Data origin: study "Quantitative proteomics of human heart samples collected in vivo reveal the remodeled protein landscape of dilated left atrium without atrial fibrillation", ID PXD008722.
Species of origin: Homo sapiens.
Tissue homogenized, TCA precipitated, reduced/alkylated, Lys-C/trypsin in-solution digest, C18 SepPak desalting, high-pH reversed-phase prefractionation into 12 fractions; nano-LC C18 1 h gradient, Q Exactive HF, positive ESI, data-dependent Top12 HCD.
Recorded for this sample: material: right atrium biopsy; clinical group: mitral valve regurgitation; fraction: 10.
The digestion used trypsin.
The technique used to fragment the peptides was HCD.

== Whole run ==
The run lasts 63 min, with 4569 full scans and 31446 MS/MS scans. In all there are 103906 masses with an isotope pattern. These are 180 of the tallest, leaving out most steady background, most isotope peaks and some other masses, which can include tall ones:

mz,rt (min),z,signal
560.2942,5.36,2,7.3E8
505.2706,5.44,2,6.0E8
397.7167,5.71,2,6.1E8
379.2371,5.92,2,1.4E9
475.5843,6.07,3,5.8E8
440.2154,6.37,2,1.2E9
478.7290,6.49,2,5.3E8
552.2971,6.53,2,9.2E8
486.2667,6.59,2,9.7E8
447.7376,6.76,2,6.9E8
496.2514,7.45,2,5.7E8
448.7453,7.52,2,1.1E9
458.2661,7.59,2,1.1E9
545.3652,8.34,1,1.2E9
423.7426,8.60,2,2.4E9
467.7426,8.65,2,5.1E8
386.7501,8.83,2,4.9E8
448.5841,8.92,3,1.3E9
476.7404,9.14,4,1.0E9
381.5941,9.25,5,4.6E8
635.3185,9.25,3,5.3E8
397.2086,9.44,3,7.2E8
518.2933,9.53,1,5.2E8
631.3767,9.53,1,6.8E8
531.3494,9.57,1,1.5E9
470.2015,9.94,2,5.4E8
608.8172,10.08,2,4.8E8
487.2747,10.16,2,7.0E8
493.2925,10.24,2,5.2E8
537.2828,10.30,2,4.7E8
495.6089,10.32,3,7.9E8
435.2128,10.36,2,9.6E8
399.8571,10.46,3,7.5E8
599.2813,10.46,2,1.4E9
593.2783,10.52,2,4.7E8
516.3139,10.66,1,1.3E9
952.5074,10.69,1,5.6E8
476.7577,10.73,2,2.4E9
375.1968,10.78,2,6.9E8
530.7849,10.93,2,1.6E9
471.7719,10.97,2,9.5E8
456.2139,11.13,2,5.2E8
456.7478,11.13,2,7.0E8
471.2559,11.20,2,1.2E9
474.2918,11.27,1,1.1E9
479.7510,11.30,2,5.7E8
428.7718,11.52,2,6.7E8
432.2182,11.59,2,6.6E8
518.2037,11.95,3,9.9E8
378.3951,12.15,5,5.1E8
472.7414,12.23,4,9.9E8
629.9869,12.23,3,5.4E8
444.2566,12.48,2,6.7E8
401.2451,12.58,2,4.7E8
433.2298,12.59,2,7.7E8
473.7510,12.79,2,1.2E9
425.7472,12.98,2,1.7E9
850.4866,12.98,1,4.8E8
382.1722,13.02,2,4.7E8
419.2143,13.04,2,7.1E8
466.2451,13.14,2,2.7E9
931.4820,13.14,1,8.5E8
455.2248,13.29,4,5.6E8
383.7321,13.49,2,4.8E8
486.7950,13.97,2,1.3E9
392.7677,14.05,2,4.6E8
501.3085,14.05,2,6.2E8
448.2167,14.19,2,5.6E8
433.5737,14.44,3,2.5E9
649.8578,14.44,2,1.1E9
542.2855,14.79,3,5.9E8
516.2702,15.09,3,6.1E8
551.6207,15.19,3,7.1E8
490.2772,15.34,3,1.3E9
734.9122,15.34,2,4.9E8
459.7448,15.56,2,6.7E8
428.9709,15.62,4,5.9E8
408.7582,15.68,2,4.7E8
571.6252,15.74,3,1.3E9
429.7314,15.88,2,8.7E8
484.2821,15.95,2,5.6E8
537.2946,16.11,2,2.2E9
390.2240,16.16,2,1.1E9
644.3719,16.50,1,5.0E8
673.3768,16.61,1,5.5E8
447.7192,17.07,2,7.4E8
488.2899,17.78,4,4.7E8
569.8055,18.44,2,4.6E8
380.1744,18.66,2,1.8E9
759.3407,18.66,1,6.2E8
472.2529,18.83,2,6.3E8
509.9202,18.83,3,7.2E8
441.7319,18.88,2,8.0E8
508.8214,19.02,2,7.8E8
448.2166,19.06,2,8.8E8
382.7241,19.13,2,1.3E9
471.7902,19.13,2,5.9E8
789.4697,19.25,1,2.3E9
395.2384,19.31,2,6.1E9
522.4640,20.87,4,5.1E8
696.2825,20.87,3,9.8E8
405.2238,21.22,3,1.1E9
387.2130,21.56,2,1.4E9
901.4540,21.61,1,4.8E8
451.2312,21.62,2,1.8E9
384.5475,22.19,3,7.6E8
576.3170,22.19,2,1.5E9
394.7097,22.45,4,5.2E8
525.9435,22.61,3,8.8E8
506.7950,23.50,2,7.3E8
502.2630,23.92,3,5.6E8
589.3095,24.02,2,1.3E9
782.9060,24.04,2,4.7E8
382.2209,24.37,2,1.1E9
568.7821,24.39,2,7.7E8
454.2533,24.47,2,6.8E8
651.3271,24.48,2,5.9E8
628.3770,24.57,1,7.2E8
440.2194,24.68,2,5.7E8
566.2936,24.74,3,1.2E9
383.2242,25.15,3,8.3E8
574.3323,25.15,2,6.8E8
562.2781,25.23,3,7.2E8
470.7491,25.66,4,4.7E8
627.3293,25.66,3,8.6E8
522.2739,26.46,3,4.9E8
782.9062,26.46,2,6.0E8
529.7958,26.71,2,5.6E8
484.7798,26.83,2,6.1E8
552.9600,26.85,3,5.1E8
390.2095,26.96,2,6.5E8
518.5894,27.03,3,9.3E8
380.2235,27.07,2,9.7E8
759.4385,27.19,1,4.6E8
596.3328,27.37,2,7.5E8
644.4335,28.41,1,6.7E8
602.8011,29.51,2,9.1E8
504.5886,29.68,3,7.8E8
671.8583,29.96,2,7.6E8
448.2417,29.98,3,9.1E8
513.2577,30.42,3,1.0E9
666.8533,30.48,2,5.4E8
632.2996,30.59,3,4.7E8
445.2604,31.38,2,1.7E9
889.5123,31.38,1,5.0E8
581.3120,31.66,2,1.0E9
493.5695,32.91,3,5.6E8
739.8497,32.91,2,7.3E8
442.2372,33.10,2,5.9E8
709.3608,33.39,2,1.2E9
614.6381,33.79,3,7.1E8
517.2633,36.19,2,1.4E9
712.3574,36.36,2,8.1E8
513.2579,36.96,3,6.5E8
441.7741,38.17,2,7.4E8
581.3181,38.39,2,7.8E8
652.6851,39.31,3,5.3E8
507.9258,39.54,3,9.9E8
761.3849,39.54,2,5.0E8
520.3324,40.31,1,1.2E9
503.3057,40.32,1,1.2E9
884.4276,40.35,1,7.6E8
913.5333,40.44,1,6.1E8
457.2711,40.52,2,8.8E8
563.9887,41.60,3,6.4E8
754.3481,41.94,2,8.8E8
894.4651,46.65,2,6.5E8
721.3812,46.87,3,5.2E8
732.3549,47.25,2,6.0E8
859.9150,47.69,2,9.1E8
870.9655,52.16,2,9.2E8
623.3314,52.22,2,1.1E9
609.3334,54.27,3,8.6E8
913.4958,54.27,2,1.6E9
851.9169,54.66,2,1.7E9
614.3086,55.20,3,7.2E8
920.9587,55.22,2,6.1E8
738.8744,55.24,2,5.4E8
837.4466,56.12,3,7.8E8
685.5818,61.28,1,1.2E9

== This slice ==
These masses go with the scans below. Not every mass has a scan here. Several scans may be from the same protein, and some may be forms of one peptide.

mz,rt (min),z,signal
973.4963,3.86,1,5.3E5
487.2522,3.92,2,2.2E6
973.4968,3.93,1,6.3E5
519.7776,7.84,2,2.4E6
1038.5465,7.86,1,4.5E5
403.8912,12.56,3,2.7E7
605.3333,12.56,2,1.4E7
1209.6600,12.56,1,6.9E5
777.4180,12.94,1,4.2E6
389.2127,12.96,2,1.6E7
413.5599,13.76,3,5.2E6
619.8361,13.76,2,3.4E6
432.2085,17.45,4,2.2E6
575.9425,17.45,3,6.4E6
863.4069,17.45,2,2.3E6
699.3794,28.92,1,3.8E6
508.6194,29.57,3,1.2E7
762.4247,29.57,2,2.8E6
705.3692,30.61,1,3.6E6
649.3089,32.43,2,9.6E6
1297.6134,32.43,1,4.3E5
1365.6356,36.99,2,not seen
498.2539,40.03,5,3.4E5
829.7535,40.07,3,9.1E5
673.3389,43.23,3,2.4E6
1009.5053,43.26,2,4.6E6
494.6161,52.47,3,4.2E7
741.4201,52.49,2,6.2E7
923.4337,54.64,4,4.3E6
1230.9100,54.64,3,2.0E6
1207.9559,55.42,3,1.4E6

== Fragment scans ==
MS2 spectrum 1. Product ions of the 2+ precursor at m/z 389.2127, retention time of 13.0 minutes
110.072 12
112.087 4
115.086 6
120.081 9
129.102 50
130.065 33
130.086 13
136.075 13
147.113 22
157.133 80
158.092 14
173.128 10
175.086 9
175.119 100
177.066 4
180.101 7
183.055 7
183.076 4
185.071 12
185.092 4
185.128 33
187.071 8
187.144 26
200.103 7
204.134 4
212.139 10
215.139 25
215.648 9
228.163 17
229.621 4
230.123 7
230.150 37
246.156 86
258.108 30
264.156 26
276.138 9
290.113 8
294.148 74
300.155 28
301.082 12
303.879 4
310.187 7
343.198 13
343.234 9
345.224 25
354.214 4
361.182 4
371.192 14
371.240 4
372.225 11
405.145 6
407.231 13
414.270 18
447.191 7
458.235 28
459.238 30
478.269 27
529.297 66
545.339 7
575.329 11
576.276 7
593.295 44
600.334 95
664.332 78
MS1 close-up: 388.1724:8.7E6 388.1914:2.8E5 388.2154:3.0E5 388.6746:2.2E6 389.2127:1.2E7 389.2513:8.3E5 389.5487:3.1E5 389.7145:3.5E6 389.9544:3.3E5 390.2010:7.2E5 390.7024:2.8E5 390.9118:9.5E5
Sequence: IAN[Deamidated]AIM[Oxidation]K
Reliability: firm
Could also be: nothing close
Source protein: Fumarate hydratase, mitochondrial (FH, P07954)
Annotation:
| m/z | ion |
|---|---|
| 129.102 | y1-H2O |
| 130.086 | y1-NH3 |
| 147.113 | y1 |
| 157.133 | a2 |
| 185.128 | b2 |
| 230.150 | y2-CH4SO |
| 258.108 | AN[Deamidated]A internal |
| 276.138 | y2-H2O |
| 294.148 | y2 |
| 300.155 | b3 |
| 343.198 | a4 |
| 343.234 | y3-CH4SO |
| 371.192 | b4 |
| 407.231 | y3 |
| 414.270 | y4-CH4SO |
| 447.191 | N[Deamidated]AIM[Oxidation] internal |
| 478.269 | y4 |
| 529.297 | y5-CH4SO |
| 593.295 | y5 |
| 600.334 | y6-CH4SO |
| 664.332 | y6 |

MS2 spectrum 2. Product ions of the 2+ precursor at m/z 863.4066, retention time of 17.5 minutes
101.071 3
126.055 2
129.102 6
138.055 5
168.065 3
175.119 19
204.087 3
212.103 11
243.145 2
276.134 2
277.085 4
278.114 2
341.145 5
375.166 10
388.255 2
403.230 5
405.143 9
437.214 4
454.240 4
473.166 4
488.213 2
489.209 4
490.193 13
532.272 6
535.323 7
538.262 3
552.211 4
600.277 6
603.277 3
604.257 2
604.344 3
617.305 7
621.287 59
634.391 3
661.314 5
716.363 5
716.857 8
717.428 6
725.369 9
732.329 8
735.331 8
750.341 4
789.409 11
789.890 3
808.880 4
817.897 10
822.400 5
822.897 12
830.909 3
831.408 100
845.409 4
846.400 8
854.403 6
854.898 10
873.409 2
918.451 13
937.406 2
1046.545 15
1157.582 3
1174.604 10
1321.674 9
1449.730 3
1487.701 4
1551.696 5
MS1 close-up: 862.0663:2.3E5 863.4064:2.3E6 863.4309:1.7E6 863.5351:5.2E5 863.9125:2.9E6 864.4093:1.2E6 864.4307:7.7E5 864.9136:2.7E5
Sequence: M[Oxidation]EQFQKEKEELDR
Reliability: firm
Could also be: nothing close
Source protein: Hsp90 co-chaperone Cdc37 (CDC37, Q16543)
Annotation:
| m/z | ion |
|---|---|
| 101.071 | imm. Q |
| 175.119 | y1 |
| 277.085 | b2 |
| 341.145 | b3-CH4SO |
| 403.230 | y3 |
| 405.143 | b3 |
| 488.213 | b4-CH4SO |
| 532.272 | y4 |
| 552.211 | b4 |
| 661.314 | y5 |
| 716.363 | y11-H2O(2+) |
| 716.857 | y11-NH3(2+) |
| 725.369 | y11(2+) |
| 789.409 | y6 |
| 789.890 | y12(2+) |
| 831.408 | precursor-CH4SO(2+) |
| 854.403 | precursor-H2O(2+) |
| 854.898 | precursor-NH3(2+) |
| 873.409 | b7-CH4SO |
| 918.451 | y7 |
| 937.406 | b7 |
| 1046.545 | y8 |
| 1157.582 | y9-NH3 |
| 1174.604 | y9 |
| 1321.674 | y10 |
| 1449.730 | y11 |
| 1487.701 | b12-CH4SO |
| 1551.696 | b12 |

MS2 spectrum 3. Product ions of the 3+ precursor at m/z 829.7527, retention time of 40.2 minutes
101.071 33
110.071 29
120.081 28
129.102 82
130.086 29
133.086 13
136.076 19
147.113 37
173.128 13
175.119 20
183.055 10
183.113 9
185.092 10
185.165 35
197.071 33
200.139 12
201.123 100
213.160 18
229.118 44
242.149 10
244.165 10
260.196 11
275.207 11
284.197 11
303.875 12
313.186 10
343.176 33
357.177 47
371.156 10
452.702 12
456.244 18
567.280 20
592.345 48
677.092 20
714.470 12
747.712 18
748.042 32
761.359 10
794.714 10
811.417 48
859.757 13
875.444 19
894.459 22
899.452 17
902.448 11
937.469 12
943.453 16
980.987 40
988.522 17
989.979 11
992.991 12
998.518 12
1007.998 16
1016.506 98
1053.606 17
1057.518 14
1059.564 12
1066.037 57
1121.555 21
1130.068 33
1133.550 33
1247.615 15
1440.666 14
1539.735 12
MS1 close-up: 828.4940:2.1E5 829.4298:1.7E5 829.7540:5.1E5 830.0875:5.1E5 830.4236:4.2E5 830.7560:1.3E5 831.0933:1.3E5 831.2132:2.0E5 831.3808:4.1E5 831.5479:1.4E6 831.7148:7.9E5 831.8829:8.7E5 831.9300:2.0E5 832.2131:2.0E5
Sequence: DIQVASNEILRDPC[Carbamidomethyl]FHPGYKK
Reliability: good
Could also be: nothing close
Source protein: Ectonucleoside triphosphate diphosphohydrolase 1 (ENTPD1, P49961)
Annotation:
| m/z | ion |
|---|---|
| 101.071 | imm. Q |
| 110.071 | imm. H |
| 120.081 | imm. F |
| 129.102 | y1-H2O |
| 130.086 | y1-NH3 |
| 136.076 | imm. Y |
| 147.113 | y1 |
| 201.123 | a2 |
| 229.118 | b2 |
| 242.149 | IQ internal |
| 275.207 | y2 |
| 357.177 | b3 |
| 456.244 | b4 |
| 567.280 | y9(2+) |
| 592.345 | y5 |
| 937.469 | y15(2+) |
| 980.987 | y16(2+) |
| 1007.998 | y17-NH3(2+) |
| 1016.506 | y17(2+) |
| 1057.518 | y18-NH3(2+) |
| 1066.037 | y18(2+) |
| 1121.555 | y19-NH3(2+) |
| 1130.068 | y19(2+) |
| 1133.550 | y9 |

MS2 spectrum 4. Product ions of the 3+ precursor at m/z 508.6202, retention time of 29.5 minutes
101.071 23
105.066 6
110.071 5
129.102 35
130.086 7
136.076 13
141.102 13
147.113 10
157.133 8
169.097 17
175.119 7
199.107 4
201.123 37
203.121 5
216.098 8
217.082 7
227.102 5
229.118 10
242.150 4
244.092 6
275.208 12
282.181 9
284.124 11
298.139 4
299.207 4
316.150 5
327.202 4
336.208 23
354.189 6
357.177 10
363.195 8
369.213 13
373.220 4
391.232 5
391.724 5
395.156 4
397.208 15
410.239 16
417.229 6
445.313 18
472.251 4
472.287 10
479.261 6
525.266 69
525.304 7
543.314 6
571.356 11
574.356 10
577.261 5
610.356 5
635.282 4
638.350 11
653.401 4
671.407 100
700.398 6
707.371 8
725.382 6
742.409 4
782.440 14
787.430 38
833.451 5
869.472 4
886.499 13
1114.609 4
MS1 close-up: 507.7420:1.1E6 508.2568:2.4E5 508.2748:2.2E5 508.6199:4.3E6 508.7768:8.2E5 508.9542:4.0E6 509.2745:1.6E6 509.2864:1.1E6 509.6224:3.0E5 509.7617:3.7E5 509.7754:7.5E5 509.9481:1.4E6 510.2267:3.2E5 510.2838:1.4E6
Sequence: PALQDLSQPEGLKK
Reliability: firm
Could also be: nothing close
Source protein: Methionine synthase (MTR, Q99707)
Annotation:
| m/z | ion |
|---|---|
| 101.071 | imm. Q |
| 129.102 | y1-H2O |
| 130.086 | y1-NH3 |
| 141.102 | a2 |
| 147.113 | y1 |
| 169.097 | b2 |
| 199.107 | PE-CO internal |
| 201.123 | LS internal |
| 216.098 | SQ internal |
| 227.102 | PE internal |
| 229.118 | DL internal |
| 242.150 | LQ internal |
| 244.092 | QD internal |
| 275.208 | y2 |
| 282.181 | b3 |
| 284.124 | PEG internal |
| 298.139 | DLS-H2O internal |
| 299.207 | GLK internal |
| 316.150 | DLS internal |
| 327.202 | y6-H2O(2+) |
| 336.208 | y6(2+) |
| 357.177 | LQD internal |
| 391.232 | y7-H2O(2+) |
| 391.724 | y7-NH3(2+) |
| 397.208 | PEGL internal |
| 410.239 | b4 |
| 445.313 | y4 |
| 525.266 | b5 |
| 525.304 | PEGLK internal |
| 574.356 | y5 |
| 610.356 | a6 |
| 638.350 | b6 |
| 653.401 | y6-H2O |
| 671.407 | y6 |
| 707.371 | b7-H2O |
| 725.382 | b7 |
| 782.440 | y7-NH3 |
| 869.472 | y8-NH3 |
| 886.499 | y8 |
| 1114.609 | y10 |

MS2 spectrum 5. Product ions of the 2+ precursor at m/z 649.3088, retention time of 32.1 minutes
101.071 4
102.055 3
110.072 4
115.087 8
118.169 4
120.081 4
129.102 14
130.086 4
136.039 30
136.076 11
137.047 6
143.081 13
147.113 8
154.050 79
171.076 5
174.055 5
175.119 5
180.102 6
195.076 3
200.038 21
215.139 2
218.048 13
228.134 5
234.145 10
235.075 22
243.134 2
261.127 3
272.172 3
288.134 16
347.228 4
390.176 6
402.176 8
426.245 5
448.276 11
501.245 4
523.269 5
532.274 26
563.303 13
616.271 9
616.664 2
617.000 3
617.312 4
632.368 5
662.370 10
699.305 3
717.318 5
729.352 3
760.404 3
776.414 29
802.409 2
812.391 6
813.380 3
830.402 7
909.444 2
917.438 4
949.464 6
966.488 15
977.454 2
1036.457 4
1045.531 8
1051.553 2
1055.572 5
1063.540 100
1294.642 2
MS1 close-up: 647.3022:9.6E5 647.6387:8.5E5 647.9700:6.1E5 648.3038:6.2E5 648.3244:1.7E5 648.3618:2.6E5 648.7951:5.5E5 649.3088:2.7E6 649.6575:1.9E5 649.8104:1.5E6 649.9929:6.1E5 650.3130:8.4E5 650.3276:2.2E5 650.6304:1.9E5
Sequence: SM[Oxidation]PW[Trp->Kynurenin]NVDTLSK
Reliability: good
Could also be: nothing close
Source protein: Hsp90 co-chaperone Cdc37 (CDC37, Q16543)
Annotation:
| m/z | ion |
|---|---|
| 129.102 | y1-H2O |
| 130.086 | y1-NH3 |
| 147.113 | y1 |
| 171.076 | b2-CH4SO |
| 215.139 | TL internal |
| 234.145 | y2 |
| 235.075 | b2 |
| 288.134 | PW[Trp->Kynurenin] internal |
| 347.228 | y3 |
| 402.176 | PW[Trp->Kynurenin]N internal |
| 448.276 | y4 |
| 501.245 | PW[Trp->Kynurenin]NV internal |
| 523.269 | y9-H2O(2+) |
| 532.274 | y9(2+) |
| 563.303 | y5 |
| 616.271 | PW[Trp->Kynurenin]NVD internal |
| 617.312 | precursor-CH4SO(2+) |
| 662.370 | y6 |
| 717.318 | PW[Trp->Kynurenin]NVDT internal |
| 776.414 | y7 |
| 949.464 | y8-NH3 |
| 966.488 | y8 |
| 1045.531 | y9-H2O |
| 1063.540 | y9 |

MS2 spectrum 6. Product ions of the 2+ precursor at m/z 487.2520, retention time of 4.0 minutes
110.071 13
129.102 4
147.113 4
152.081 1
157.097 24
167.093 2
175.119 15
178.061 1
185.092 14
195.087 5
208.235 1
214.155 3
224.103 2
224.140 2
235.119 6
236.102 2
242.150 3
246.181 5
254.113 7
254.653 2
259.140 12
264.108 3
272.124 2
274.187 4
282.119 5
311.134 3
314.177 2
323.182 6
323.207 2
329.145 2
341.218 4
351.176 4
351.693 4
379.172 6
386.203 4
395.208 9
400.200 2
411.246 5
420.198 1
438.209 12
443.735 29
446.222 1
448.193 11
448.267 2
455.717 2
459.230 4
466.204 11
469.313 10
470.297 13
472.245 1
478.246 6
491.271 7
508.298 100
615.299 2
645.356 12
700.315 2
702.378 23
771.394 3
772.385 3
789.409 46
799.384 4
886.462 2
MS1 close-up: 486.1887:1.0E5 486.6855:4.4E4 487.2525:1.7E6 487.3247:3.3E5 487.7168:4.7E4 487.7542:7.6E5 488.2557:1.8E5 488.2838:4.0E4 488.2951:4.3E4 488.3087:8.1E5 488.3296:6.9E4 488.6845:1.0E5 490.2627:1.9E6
Sequence: SPSGHPHVR
Reliability: firm
Could also be: nothing close
Source protein: Palladin (PALLD, Q8WX93)
Annotation:
| m/z | ion |
|---|---|
| 110.071 | imm. H |
| 157.097 | a2 |
| 167.093 | GH-CO internal |
| 175.119 | y1 |
| 185.092 | b2 |
| 195.087 | GH internal |
| 235.119 | HP internal |
| 254.113 | b3-H2O |
| 254.653 | y4(2+) |
| 264.108 | SGH-H2O internal |
| 272.124 | b3 |
| 274.187 | y2 |
| 282.119 | SGH internal |
| 311.134 | b4-H2O |
| 323.182 | y5(2+) |
| 329.145 | b4 |
| 351.693 | y6(2+) |
| 379.172 | PSGH internal |
| 386.203 | y7-H2O(2+) |
| 395.208 | y7(2+) |
| 400.200 | b8(2+) |
| 411.246 | y3 |
| 438.209 | a5 |
| 443.735 | y8(2+) |
| 448.193 | b5-H2O |
| 466.204 | b5 |
| 478.246 | precursor-H2O(2+) |
| 491.271 | y4-NH3 |
| 508.298 | y4 |
| 645.356 | y5 |
| 700.315 | b7 |
| 702.378 | y6 |
| 771.394 | y7-H2O |
| 772.385 | y7-NH3 |
| 789.409 | y7 |
| 799.384 | b8 |
| 886.462 | y8 |

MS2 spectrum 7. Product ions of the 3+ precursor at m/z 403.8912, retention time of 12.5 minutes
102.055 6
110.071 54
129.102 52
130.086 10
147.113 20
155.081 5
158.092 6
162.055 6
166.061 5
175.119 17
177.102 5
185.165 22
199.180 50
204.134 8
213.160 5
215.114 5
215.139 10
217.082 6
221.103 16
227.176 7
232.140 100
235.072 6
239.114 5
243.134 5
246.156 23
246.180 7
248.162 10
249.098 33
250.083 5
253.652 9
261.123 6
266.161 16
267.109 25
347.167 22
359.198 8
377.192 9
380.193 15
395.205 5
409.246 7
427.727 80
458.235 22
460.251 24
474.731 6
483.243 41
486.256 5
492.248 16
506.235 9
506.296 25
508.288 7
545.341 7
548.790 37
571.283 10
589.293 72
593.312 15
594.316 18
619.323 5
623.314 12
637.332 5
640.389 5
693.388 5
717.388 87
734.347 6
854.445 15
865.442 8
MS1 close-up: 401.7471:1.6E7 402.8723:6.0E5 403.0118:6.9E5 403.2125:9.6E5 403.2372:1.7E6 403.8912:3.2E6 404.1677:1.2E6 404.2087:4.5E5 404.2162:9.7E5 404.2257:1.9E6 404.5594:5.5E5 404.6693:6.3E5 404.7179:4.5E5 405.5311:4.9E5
Sequence: LLEHKEIDGR
Reliability: firm
Could also be: nothing close
Source protein: 26S proteasome regulatory subunit 10B (PSMC6, P62333)
Annotation:
| m/z | ion |
|---|---|
| 102.055 | imm. E |
| 110.071 | imm. H |
| 158.092 | y1-NH3 |
| 175.119 | y1 |
| 199.180 | a2 |
| 215.114 | y2-NH3 |
| 215.139 | LE-CO internal |
| 227.176 | b2 |
| 232.140 | y2 |
| 239.114 | EH-CO internal |
| 243.134 | LE internal |
| 249.098 | EH-H2O internal |
| 266.161 | HK internal |
| 267.109 | EH internal |
| 347.167 | y3 |
| 359.198 | y6(2+) |
| 377.192 | EHK-H2O internal |
| 380.193 | LEH internal |
| 395.205 | EHK internal |
| 427.727 | y7(2+) |
| 460.251 | y4 |
| 483.243 | y8-H2O(2+) |
| 486.256 | KEID internal |
| 492.248 | y8(2+) |
| 508.288 | LEHK internal |
| 548.790 | y9(2+) |
| 571.283 | y5-H2O |
| 589.293 | y5 |
| 717.388 | y6 |
| 854.445 | y7 |

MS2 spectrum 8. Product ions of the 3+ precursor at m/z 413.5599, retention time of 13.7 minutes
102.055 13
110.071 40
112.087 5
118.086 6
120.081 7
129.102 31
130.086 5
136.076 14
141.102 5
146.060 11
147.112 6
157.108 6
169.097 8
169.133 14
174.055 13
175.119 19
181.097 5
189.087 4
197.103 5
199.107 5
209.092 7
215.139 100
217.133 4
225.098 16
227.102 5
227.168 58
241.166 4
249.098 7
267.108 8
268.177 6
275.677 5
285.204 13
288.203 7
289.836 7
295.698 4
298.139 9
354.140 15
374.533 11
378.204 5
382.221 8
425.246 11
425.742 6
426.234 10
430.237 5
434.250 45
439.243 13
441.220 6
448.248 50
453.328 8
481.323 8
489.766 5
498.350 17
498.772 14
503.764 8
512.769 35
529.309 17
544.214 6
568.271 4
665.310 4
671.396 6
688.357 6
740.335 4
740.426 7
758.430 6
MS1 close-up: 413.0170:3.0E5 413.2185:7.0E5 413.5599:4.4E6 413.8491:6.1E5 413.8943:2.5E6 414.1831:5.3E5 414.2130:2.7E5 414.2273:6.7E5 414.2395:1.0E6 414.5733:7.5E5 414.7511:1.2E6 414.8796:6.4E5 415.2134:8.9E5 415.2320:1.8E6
Sequence: RKPVW[Trp->Kynurenin]SHEPV
Reliability: good
Could also be: nothing close
Source protein: Enoyl-CoA hydratase domain-containing protein 3, mitochondrial (ECHDC3, Q96DC8)
Annotation:
| m/z | ion |
|---|---|
| 102.055 | imm. E |
| 110.071 | imm. H |
| 112.087 | imm. R-NH3 |
| 118.086 | y1 |
| 215.139 | y2 |
| 241.166 | b4(2+) |
| 268.177 | b2-NH3 |
| 285.204 | b2 |
| 354.140 | SHE internal |
| 439.243 | b7-H2O(2+) |
| 448.248 | b7(2+) |
| 453.328 | a4 |
| 481.323 | b4 |
| 503.764 | b8-H2O(2+) |
| 512.769 | b8(2+) |
| 544.214 | W[Trp->Kynurenin]SHE internal |
| 568.271 | y5 |
| 671.396 | b5 |
| 740.335 | y6-H2O |
| 740.426 | b6-H2O |
| 758.430 | b6 |

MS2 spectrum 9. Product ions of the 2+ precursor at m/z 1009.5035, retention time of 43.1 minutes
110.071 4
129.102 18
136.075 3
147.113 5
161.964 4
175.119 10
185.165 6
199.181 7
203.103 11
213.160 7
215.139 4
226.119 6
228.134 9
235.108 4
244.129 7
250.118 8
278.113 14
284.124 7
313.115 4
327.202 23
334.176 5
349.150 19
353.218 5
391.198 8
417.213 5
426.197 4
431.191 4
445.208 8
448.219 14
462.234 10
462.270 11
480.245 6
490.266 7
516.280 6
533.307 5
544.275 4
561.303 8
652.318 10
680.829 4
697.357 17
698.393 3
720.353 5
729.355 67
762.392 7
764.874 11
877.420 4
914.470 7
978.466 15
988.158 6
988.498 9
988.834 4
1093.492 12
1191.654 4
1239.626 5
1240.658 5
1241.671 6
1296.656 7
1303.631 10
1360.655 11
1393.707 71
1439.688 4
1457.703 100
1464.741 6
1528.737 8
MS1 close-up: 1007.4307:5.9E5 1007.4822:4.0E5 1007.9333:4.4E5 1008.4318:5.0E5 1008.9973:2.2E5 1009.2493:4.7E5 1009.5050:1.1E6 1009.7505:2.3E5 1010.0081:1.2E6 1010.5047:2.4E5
Sequence: VLNYAPGPLDTDM[Oxidation]QQLAR
Reliability: firm
Could also be: nothing close
Source protein: Sepiapterin reductase (SPR, P35270)
Annotation:
| m/z | ion |
|---|---|
| 136.075 | imm. Y |
| 175.119 | y1 |
| 185.165 | a2 |
| 213.160 | b2 |
| 226.119 | APG internal |
| 228.134 | LN internal |
| 235.108 | YA internal |
| 250.118 | NY-CO internal |
| 278.113 | NY internal |
| 327.202 | b3 |
| 349.150 | NYA internal |
| 391.198 | LNY internal |
| 462.234 | LNYA internal |
| 462.270 | a4 |
| 480.245 | PGPLD internal |
| 490.266 | b4 |
| 533.307 | a5 |
| 544.275 | b5-NH3 |
| 561.303 | b5 |
| 652.318 | y11(2+) |
| 680.829 | y12(2+) |
| 697.357 | y13-CH4SO(2+) |
| 698.393 | y6-CH4SO |
| 720.353 | y13-H2O(2+) |
| 729.355 | y13(2+) |
| 762.392 | y6 |
| 764.874 | y14(2+) |
| 877.420 | y7 |
| 914.470 | y8-CH4SO |
| 978.466 | y8 |
| 1093.492 | y9 |
| 1239.626 | y11-CH4SO |
| 1296.656 | y12-CH4SO |
| 1303.631 | y11 |
| 1360.655 | y12 |
| 1393.707 | y13-CH4SO |
| 1439.688 | y13-H2O |
| 1457.703 | y13 |
| 1464.741 | y14-CH4SO |
| 1528.737 | y14 |

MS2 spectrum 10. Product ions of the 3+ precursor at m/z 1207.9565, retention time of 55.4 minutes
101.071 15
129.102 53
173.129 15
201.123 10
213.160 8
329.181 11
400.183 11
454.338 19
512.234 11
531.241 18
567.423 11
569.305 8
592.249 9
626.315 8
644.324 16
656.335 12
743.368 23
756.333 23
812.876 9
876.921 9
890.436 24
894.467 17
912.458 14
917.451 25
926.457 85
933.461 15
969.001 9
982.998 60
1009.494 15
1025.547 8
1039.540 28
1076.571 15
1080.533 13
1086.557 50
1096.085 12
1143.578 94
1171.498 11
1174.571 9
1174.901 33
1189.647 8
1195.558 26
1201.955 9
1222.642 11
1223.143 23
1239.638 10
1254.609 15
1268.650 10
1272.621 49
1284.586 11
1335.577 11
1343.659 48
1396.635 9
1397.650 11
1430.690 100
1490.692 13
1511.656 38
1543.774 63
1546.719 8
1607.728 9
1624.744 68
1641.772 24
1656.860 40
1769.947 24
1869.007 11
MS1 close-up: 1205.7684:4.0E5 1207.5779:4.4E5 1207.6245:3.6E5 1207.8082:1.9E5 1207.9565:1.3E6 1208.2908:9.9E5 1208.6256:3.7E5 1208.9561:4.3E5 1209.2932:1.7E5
Sequence: SLQSDILHDADSNDLKVIIISAEGPVFSSGHDLK as its M+1 isotope
Reliability: firm
Could also be: nothing close
Source protein: Enoyl-CoA hydratase domain-containing protein 3, mitochondrial (ECHDC3, Q96DC8)
Annotation:
| m/z | ion |
|---|---|
| 101.071 | imm. Q |
| 129.102 | y1-H2O |
| 173.129 | a2 |
| 201.123 | b2 |
| 213.160 | VI internal |
| 329.181 | b3 |
| 454.338 | LKVI internal |
| 531.241 | b5 |
| 569.305 | y5 |
| 626.315 | b6-H2O |
| 644.324 | b6 |
| 656.335 | y6 |
| 743.368 | y7 |
| 756.333 | b14(2+) |
| 812.876 | b15(2+) |
| 876.921 | b16(2+) |
| 890.436 | y8 |
| 894.467 | b8 |
| 917.451 | b17-H2O(2+) |
| 926.457 | b17(2+) |
| 982.998 | b18(2+) |
| 1009.494 | b9 |
| 1039.540 | b19(2+) |
| 1080.533 | b10 |
| 1086.557 | y10 |
| 1096.085 | b20(2+) |
| 1143.578 | y11 |
| 1195.558 | b11 |
| 1239.638 | b23(2+) |
| 1254.609 | y12-H2O |
| 1272.621 | y12 |
| 1343.659 | y13 |
| 1396.635 | b13 |
| 1397.650 | b13+i |
| 1430.690 | y14 |
| 1511.656 | b14 |
| 1543.774 | y15 |
| 1607.728 | b15-NH3 |
| 1624.744 | b15 |
| 1656.860 | y16 |
| 1769.947 | y17 |
| 1869.007 | y18 |

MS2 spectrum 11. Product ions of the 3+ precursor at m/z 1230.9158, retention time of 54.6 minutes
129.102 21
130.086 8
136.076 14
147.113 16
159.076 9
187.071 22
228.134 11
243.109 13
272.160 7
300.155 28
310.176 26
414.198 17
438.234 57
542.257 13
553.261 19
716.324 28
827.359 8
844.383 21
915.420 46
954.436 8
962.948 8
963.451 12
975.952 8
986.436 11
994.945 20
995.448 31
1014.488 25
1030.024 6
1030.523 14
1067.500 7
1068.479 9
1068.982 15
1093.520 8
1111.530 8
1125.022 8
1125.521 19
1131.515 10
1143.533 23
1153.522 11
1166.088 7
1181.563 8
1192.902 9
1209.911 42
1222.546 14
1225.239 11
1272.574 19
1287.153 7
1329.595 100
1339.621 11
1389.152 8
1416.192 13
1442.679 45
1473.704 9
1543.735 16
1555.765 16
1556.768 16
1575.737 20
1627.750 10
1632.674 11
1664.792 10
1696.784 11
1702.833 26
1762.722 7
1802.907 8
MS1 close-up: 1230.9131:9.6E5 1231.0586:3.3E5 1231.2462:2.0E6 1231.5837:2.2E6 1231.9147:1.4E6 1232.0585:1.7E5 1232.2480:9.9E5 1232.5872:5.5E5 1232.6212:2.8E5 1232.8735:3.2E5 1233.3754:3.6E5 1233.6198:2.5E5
Sequence: DAINQGM[Oxidation]DEELERDEKVFLLGEEVAQYDGAYK
Reliability: firm
Could also be: nothing close
Source protein: Pyruvate dehydrogenase E1 component subunit beta, mitochondrial (PDHB, P11177)
Annotation:
| m/z | ion |
|---|---|
| 129.102 | y1-H2O |
| 130.086 | y1-NH3 |
| 136.076 | imm. Y |
| 147.113 | y1 |
| 159.076 | a2 |
| 187.071 | b2 |
| 228.134 | IN internal |
| 243.109 | NQ internal |
| 272.160 | a3 |
| 300.155 | b3 |
| 310.176 | y2 |
| 414.198 | b4 |
| 438.234 | y4 |
| 542.257 | b5 |
| 553.261 | y5 |
| 716.324 | y6 |
| 827.359 | y7-NH3 |
| 844.383 | y7 |
| 915.420 | y8 |
| 986.436 | b17-NH3(2+) |
| 994.945 | b17(2+) |
| 995.448 | b17(2+)+i |
| 1014.488 | y9 |
| 1030.024 | y18(2+) |
| 1030.523 | y18(2+)+i |
| 1068.479 | b18(2+) |
| 1068.982 | b18(2+)+i |
| 1125.022 | b19(2+) |
| 1125.521 | y10-H2O |
| 1143.533 | y10 |
| 1181.563 | b20(2+) |
| 1225.239 | precursor-NH3(3+) |
| 1272.574 | y11 |
| 1329.595 | y12 |
| 1442.679 | y13 |
| 1555.765 | y14 |
| 1556.768 | y14+i |
| 1632.674 | b14 |
| 1702.833 | y15 |

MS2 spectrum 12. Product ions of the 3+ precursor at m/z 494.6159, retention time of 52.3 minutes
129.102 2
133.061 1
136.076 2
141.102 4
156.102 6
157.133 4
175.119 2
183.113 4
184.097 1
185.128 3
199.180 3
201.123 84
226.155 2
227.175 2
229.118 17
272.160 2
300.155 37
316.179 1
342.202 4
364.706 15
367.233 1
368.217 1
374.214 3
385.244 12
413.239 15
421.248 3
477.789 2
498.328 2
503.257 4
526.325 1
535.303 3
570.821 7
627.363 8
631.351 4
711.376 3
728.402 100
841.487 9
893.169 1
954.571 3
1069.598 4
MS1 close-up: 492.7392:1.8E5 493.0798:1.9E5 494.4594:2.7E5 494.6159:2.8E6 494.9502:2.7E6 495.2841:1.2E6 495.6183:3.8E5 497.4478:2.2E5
Sequence: DILADLIPKEQAR
Reliability: firm
Could also be: nothing close
Source protein: Citrate synthase, mitochondrial (CS, O75390)
Annotation:
| m/z | ion |
|---|---|
| 157.133 | LA-CO internal |
| 175.119 | y1 |
| 185.128 | LA internal |
| 199.180 | IL-CO internal |
| 201.123 | a2 |
| 226.155 | PK internal |
| 227.175 | IL internal |
| 229.118 | b2 |
| 300.155 | LAD internal |
| 316.179 | y5(2+) |
| 342.202 | b3 |
| 364.706 | y6(2+) |
| 374.214 | y3 |
| 385.244 | a4 |
| 413.239 | b4 |
| 421.248 | y7(2+) |
| 477.789 | y8(2+) |
| 503.257 | y4 |
| 535.303 | y9(2+) |
| 570.821 | y10(2+) |
| 627.363 | y11(2+) |
| 631.351 | y5 |
| 711.376 | y6-NH3 |
| 728.402 | y6 |
| 841.487 | y7 |
| 954.571 | y8 |
| 1069.598 | y9 |

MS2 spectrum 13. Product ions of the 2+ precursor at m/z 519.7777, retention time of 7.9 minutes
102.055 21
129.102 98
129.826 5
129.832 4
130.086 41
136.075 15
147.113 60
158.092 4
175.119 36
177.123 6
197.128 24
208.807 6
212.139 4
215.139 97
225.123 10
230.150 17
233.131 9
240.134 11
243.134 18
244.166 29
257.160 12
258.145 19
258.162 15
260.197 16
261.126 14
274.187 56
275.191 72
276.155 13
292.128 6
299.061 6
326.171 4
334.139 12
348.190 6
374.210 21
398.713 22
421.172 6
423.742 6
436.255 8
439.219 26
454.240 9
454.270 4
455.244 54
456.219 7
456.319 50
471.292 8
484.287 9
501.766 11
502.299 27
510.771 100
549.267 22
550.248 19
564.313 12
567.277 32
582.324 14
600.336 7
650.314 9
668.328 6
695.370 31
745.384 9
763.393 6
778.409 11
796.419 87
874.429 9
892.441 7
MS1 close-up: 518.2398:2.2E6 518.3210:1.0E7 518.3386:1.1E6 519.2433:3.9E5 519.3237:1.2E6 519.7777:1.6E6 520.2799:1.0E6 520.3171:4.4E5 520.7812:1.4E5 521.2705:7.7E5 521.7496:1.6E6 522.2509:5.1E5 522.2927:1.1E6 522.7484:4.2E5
Sequence: ELTKQYEK
Reliability: firm
Could also be: nothing close
Source protein: 26S proteasome regulatory subunit 10B (PSMC6, P62333)
Annotation:
| m/z | ion |
|---|---|
| 102.055 | a1 |
| 129.102 | y1-H2O |
| 130.086 | y1-NH3 |
| 136.075 | imm. Y |
| 147.113 | y1 |
| 212.139 | TK-H2O internal |
| 215.139 | a2 |
| 225.123 | b2-H2O |
| 230.150 | TK internal |
| 243.134 | b2 |
| 257.160 | KQ internal |
| 258.145 | y2-H2O |
| 276.155 | y2 |
| 292.128 | QY internal |
| 326.171 | b3-H2O |
| 348.190 | y5(2+) |
| 398.713 | y6(2+) |
| 421.172 | QYE internal |
| 439.219 | y3 |
| 454.270 | b4-H2O |
| 471.292 | LTKQ internal |
| 510.771 | precursor-H2O(2+) |
| 549.267 | y4-H2O |
| 550.248 | y4-NH3 |
| 567.277 | y4 |
| 582.324 | b5-H2O |
| 600.336 | b5 |
| 695.370 | y5 |
| 745.384 | b6-H2O |
| 763.393 | b6 |
| 778.409 | y6-H2O |
| 796.419 | y6 |
| 874.429 | b7-H2O |
| 892.441 | b7 |

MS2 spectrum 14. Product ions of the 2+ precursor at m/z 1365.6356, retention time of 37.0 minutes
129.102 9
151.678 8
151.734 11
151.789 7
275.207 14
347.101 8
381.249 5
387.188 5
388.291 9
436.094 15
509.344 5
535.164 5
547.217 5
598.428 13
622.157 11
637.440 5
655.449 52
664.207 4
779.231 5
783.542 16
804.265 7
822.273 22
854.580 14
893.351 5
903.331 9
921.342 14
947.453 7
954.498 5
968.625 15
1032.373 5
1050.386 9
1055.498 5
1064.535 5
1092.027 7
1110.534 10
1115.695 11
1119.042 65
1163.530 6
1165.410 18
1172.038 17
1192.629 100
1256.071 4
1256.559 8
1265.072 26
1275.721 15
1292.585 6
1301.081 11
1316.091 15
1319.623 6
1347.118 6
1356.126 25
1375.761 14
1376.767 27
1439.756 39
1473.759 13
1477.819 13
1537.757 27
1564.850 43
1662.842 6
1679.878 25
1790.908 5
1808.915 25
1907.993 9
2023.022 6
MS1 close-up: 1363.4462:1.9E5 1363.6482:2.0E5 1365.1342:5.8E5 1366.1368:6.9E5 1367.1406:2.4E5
Sequence: SLGEC[Carbamidomethyl]C[Carbamidomethyl]DVEDSTTC[Carbamidomethyl]FNAKGPLLKK as its M+1 isotope
Reliability: firm
Could also be: nothing close
Source protein: Vitamin D-binding protein (GC, P02774)
Annotation:
| m/z | ion |
|---|---|
| 129.102 | y1-H2O |
| 275.207 | y2 |
| 347.101 | GEC[Carbamidomethyl] internal |
| 381.249 | GPLL internal |
| 387.188 | b4 |
| 388.291 | y3 |
| 436.094 | C[Carbamidomethyl]C[Carbamidomethyl]D internal |
| 535.164 | C[Carbamidomethyl]C[Carbamidomethyl]DV internal |
| 547.217 | b5 |
| 598.428 | y5 |
| 655.449 | y6 |
| 783.542 | y7 |
| 804.265 | b7-H2O |
| 822.273 | b7 |
| 854.580 | y8 |
| 893.351 | a8 |
| 903.331 | b8-H2O |
| 921.342 | b8 |
| 954.498 | y17(2+) |
| 968.625 | y9 |
| 1032.373 | b9-H2O |
| 1050.386 | b9 |
| 1092.027 | y19(2+) |
| 1115.695 | y10 |
| 1163.530 | y20-NH3(2+) |
| 1165.410 | b10 |
| 1172.038 | y20(2+) |
| 1256.071 | y22-H2O(2+) |
| 1256.559 | y22-NH3(2+) |
| 1265.072 | y22(2+) |
| 1275.721 | y11 |
| 1356.126 | precursor-H2O(2+) |
| 1376.767 | y12 |
| 1477.819 | y13 |
| 1564.850 | y14 |
| 1662.842 | y15-NH3 |
| 1679.878 | y15 |
| 1790.908 | y16-H2O |
| 1808.915 | y16 |
| 1907.993 | y17 |
| 2023.022 | y18 |

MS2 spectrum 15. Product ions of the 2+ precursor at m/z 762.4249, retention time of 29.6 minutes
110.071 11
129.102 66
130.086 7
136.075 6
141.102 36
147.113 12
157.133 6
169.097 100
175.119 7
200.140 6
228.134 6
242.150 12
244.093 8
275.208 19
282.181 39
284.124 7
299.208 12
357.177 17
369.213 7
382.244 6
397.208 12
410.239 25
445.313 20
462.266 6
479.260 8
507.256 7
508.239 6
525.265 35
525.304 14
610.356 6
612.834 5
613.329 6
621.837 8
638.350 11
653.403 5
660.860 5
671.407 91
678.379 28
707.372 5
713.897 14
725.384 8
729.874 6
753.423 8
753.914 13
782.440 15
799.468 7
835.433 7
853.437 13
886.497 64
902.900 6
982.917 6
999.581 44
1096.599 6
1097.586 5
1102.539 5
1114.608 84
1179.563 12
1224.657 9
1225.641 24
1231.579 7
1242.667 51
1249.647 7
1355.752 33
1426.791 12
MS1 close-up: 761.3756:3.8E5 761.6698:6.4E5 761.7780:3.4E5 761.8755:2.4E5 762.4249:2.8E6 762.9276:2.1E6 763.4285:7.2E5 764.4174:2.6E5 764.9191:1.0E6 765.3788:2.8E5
The same neutral mass as scan 4, at another charge and at about the same time. Recurring here: that scan's b6, b7, y1, y2, y4, y6, y8 and y10.
Sequence: PALQDLSQPEGLKK
Reliability: firm
Could also be: nothing close
Source protein: Methionine synthase (MTR, Q99707)
Annotation:
| m/z | ion |
|---|---|
| 129.102 | y1-H2O |
| 130.086 | y1-NH3 |
| 141.102 | a2 |
| 147.113 | y1 |
| 169.097 | b2 |
| 242.150 | LQ internal |
| 244.093 | QD internal |
| 275.208 | y2 |
| 282.181 | b3 |
| 284.124 | PEG internal |
| 299.208 | GLK internal |
| 357.177 | LQD internal |
| 382.244 | a4 |
| 397.208 | PEGL internal |
| 410.239 | b4 |
| 445.313 | y4 |
| 507.256 | b5-H2O |
| 508.239 | b5-NH3 |
| 525.265 | b5 |
| 525.304 | PEGLK internal |
| 610.356 | a6 |
| 612.834 | y11-H2O(2+) |
| 613.329 | y11-NH3(2+) |
| 621.837 | y11(2+) |
| 638.350 | b6 |
| 653.403 | y6-H2O |
| 671.407 | y6 |
| 678.379 | y12(2+) |
| 707.372 | b7-H2O |
| 713.897 | y13(2+) |
| 725.384 | b7 |
| 753.423 | precursor-H2O(2+) |
| 753.914 | precursor-NH3(2+) |
| 782.440 | y7-NH3 |
| 799.468 | y7 |
| 835.433 | b8-H2O |
| 853.437 | b8 |
| 886.497 | y8 |
| 999.581 | y9 |
| 1096.599 | y10-H2O |
| 1097.586 | y10-NH3 |
| 1114.608 | y10 |
| 1224.657 | y11-H2O |
| 1225.641 | y11-NH3 |
| 1242.667 | y11 |
| 1249.647 | b12 |
| 1355.752 | y12 |
| 1426.791 | y13 |

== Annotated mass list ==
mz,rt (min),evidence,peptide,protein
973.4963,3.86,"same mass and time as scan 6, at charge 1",SPSGHPHVR,PALLD
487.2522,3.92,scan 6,SPSGHPHVR,PALLD
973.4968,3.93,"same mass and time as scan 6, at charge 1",SPSGHPHVR,PALLD
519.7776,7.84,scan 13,ELTKQYEK,PSMC6
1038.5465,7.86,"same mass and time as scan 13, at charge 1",ELTKQYEK,PSMC6
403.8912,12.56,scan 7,LLEHKEIDGR,PSMC6
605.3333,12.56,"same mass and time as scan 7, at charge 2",LLEHKEIDGR,PSMC6
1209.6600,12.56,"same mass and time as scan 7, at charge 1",LLEHKEIDGR,PSMC6
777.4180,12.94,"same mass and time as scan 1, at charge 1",IAN[Deamidated]AIM[Oxidation]K,FH
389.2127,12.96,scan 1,IAN[Deamidated]AIM[Oxidation]K,FH
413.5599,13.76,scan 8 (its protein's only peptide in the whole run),RKPVW[Trp->Kynurenin]SHEPV,ECHDC3 (rests on one peptide)
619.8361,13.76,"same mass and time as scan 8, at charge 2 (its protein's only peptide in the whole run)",RKPVW[Trp->Kynurenin]SHEPV,ECHDC3 (rests on one peptide)
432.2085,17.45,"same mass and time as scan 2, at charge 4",M[Oxidation]EQFQKEKEELDR,CDC37
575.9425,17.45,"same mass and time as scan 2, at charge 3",M[Oxidation]EQFQKEKEELDR,CDC37
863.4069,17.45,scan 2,M[Oxidation]EQFQKEKEELDR,CDC37
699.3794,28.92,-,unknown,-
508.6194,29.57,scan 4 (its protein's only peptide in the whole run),PALQDLSQPEGLKK,MTR (rests on one peptide)
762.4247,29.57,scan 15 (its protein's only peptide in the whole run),PALQDLSQPEGLKK,MTR (rests on one peptide)
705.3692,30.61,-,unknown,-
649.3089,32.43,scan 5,SM[Oxidation]PW[Trp->Kynurenin]NVDTLSK,CDC37
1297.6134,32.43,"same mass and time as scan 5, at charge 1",SM[Oxidation]PW[Trp->Kynurenin]NVDTLSK,CDC37
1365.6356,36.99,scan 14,SLGEC[Carbamidomethyl]C[Carbamidomethyl]DVEDSTTC[Carbamidomethyl]FNAKGPLLKK as its M+1 isotope,GC
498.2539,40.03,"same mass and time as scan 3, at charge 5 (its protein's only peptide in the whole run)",DIQVASNEILRDPC[Carbamidomethyl]FHPGYKK,ENTPD1 (rests on one peptide)
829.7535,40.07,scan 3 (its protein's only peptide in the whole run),DIQVASNEILRDPC[Carbamidomethyl]FHPGYKK,ENTPD1 (rests on one peptide)
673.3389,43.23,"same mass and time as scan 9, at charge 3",VLNYAPGPLDTDM[Oxidation]QQLAR,SPR
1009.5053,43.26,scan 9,VLNYAPGPLDTDM[Oxidation]QQLAR,SPR
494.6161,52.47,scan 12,DILADLIPKEQAR,CS
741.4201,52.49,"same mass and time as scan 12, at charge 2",DILADLIPKEQAR,CS
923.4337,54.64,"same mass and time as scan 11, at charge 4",DAINQGM[Oxidation]DEELERDEKVFLLGEEVAQYDGAYK,PDHB
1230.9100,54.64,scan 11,DAINQGM[Oxidation]DEELERDEKVFLLGEEVAQYDGAYK,PDHB
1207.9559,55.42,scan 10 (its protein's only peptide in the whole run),SLQSDILHDADSNDLKVIIISAEGPVFSSGHDLK as its M+1 isotope,ECHDC3 (rests on one peptide)

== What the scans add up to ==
- Scans 2 and 5: 2 peptides of Hsp90 co-chaperone Cdc37 (CDC37, Q16543). These scans cover residues 40-52 and 111-121 of its 378 residues.
- Scans 7 and 13: 2 peptides of 26S proteasome regulatory subunit 10B (PSMC6, P62333). These scans cover residues 16-25 and 35-42 of its 389 residues.
- Scans 8 and 10: 2 peptides of Enoyl-CoA hydratase domain-containing protein 3, mitochondrial (ECHDC3, Q96DC8). These scans cover residues 77-110 and 294-303 of its 303 residues.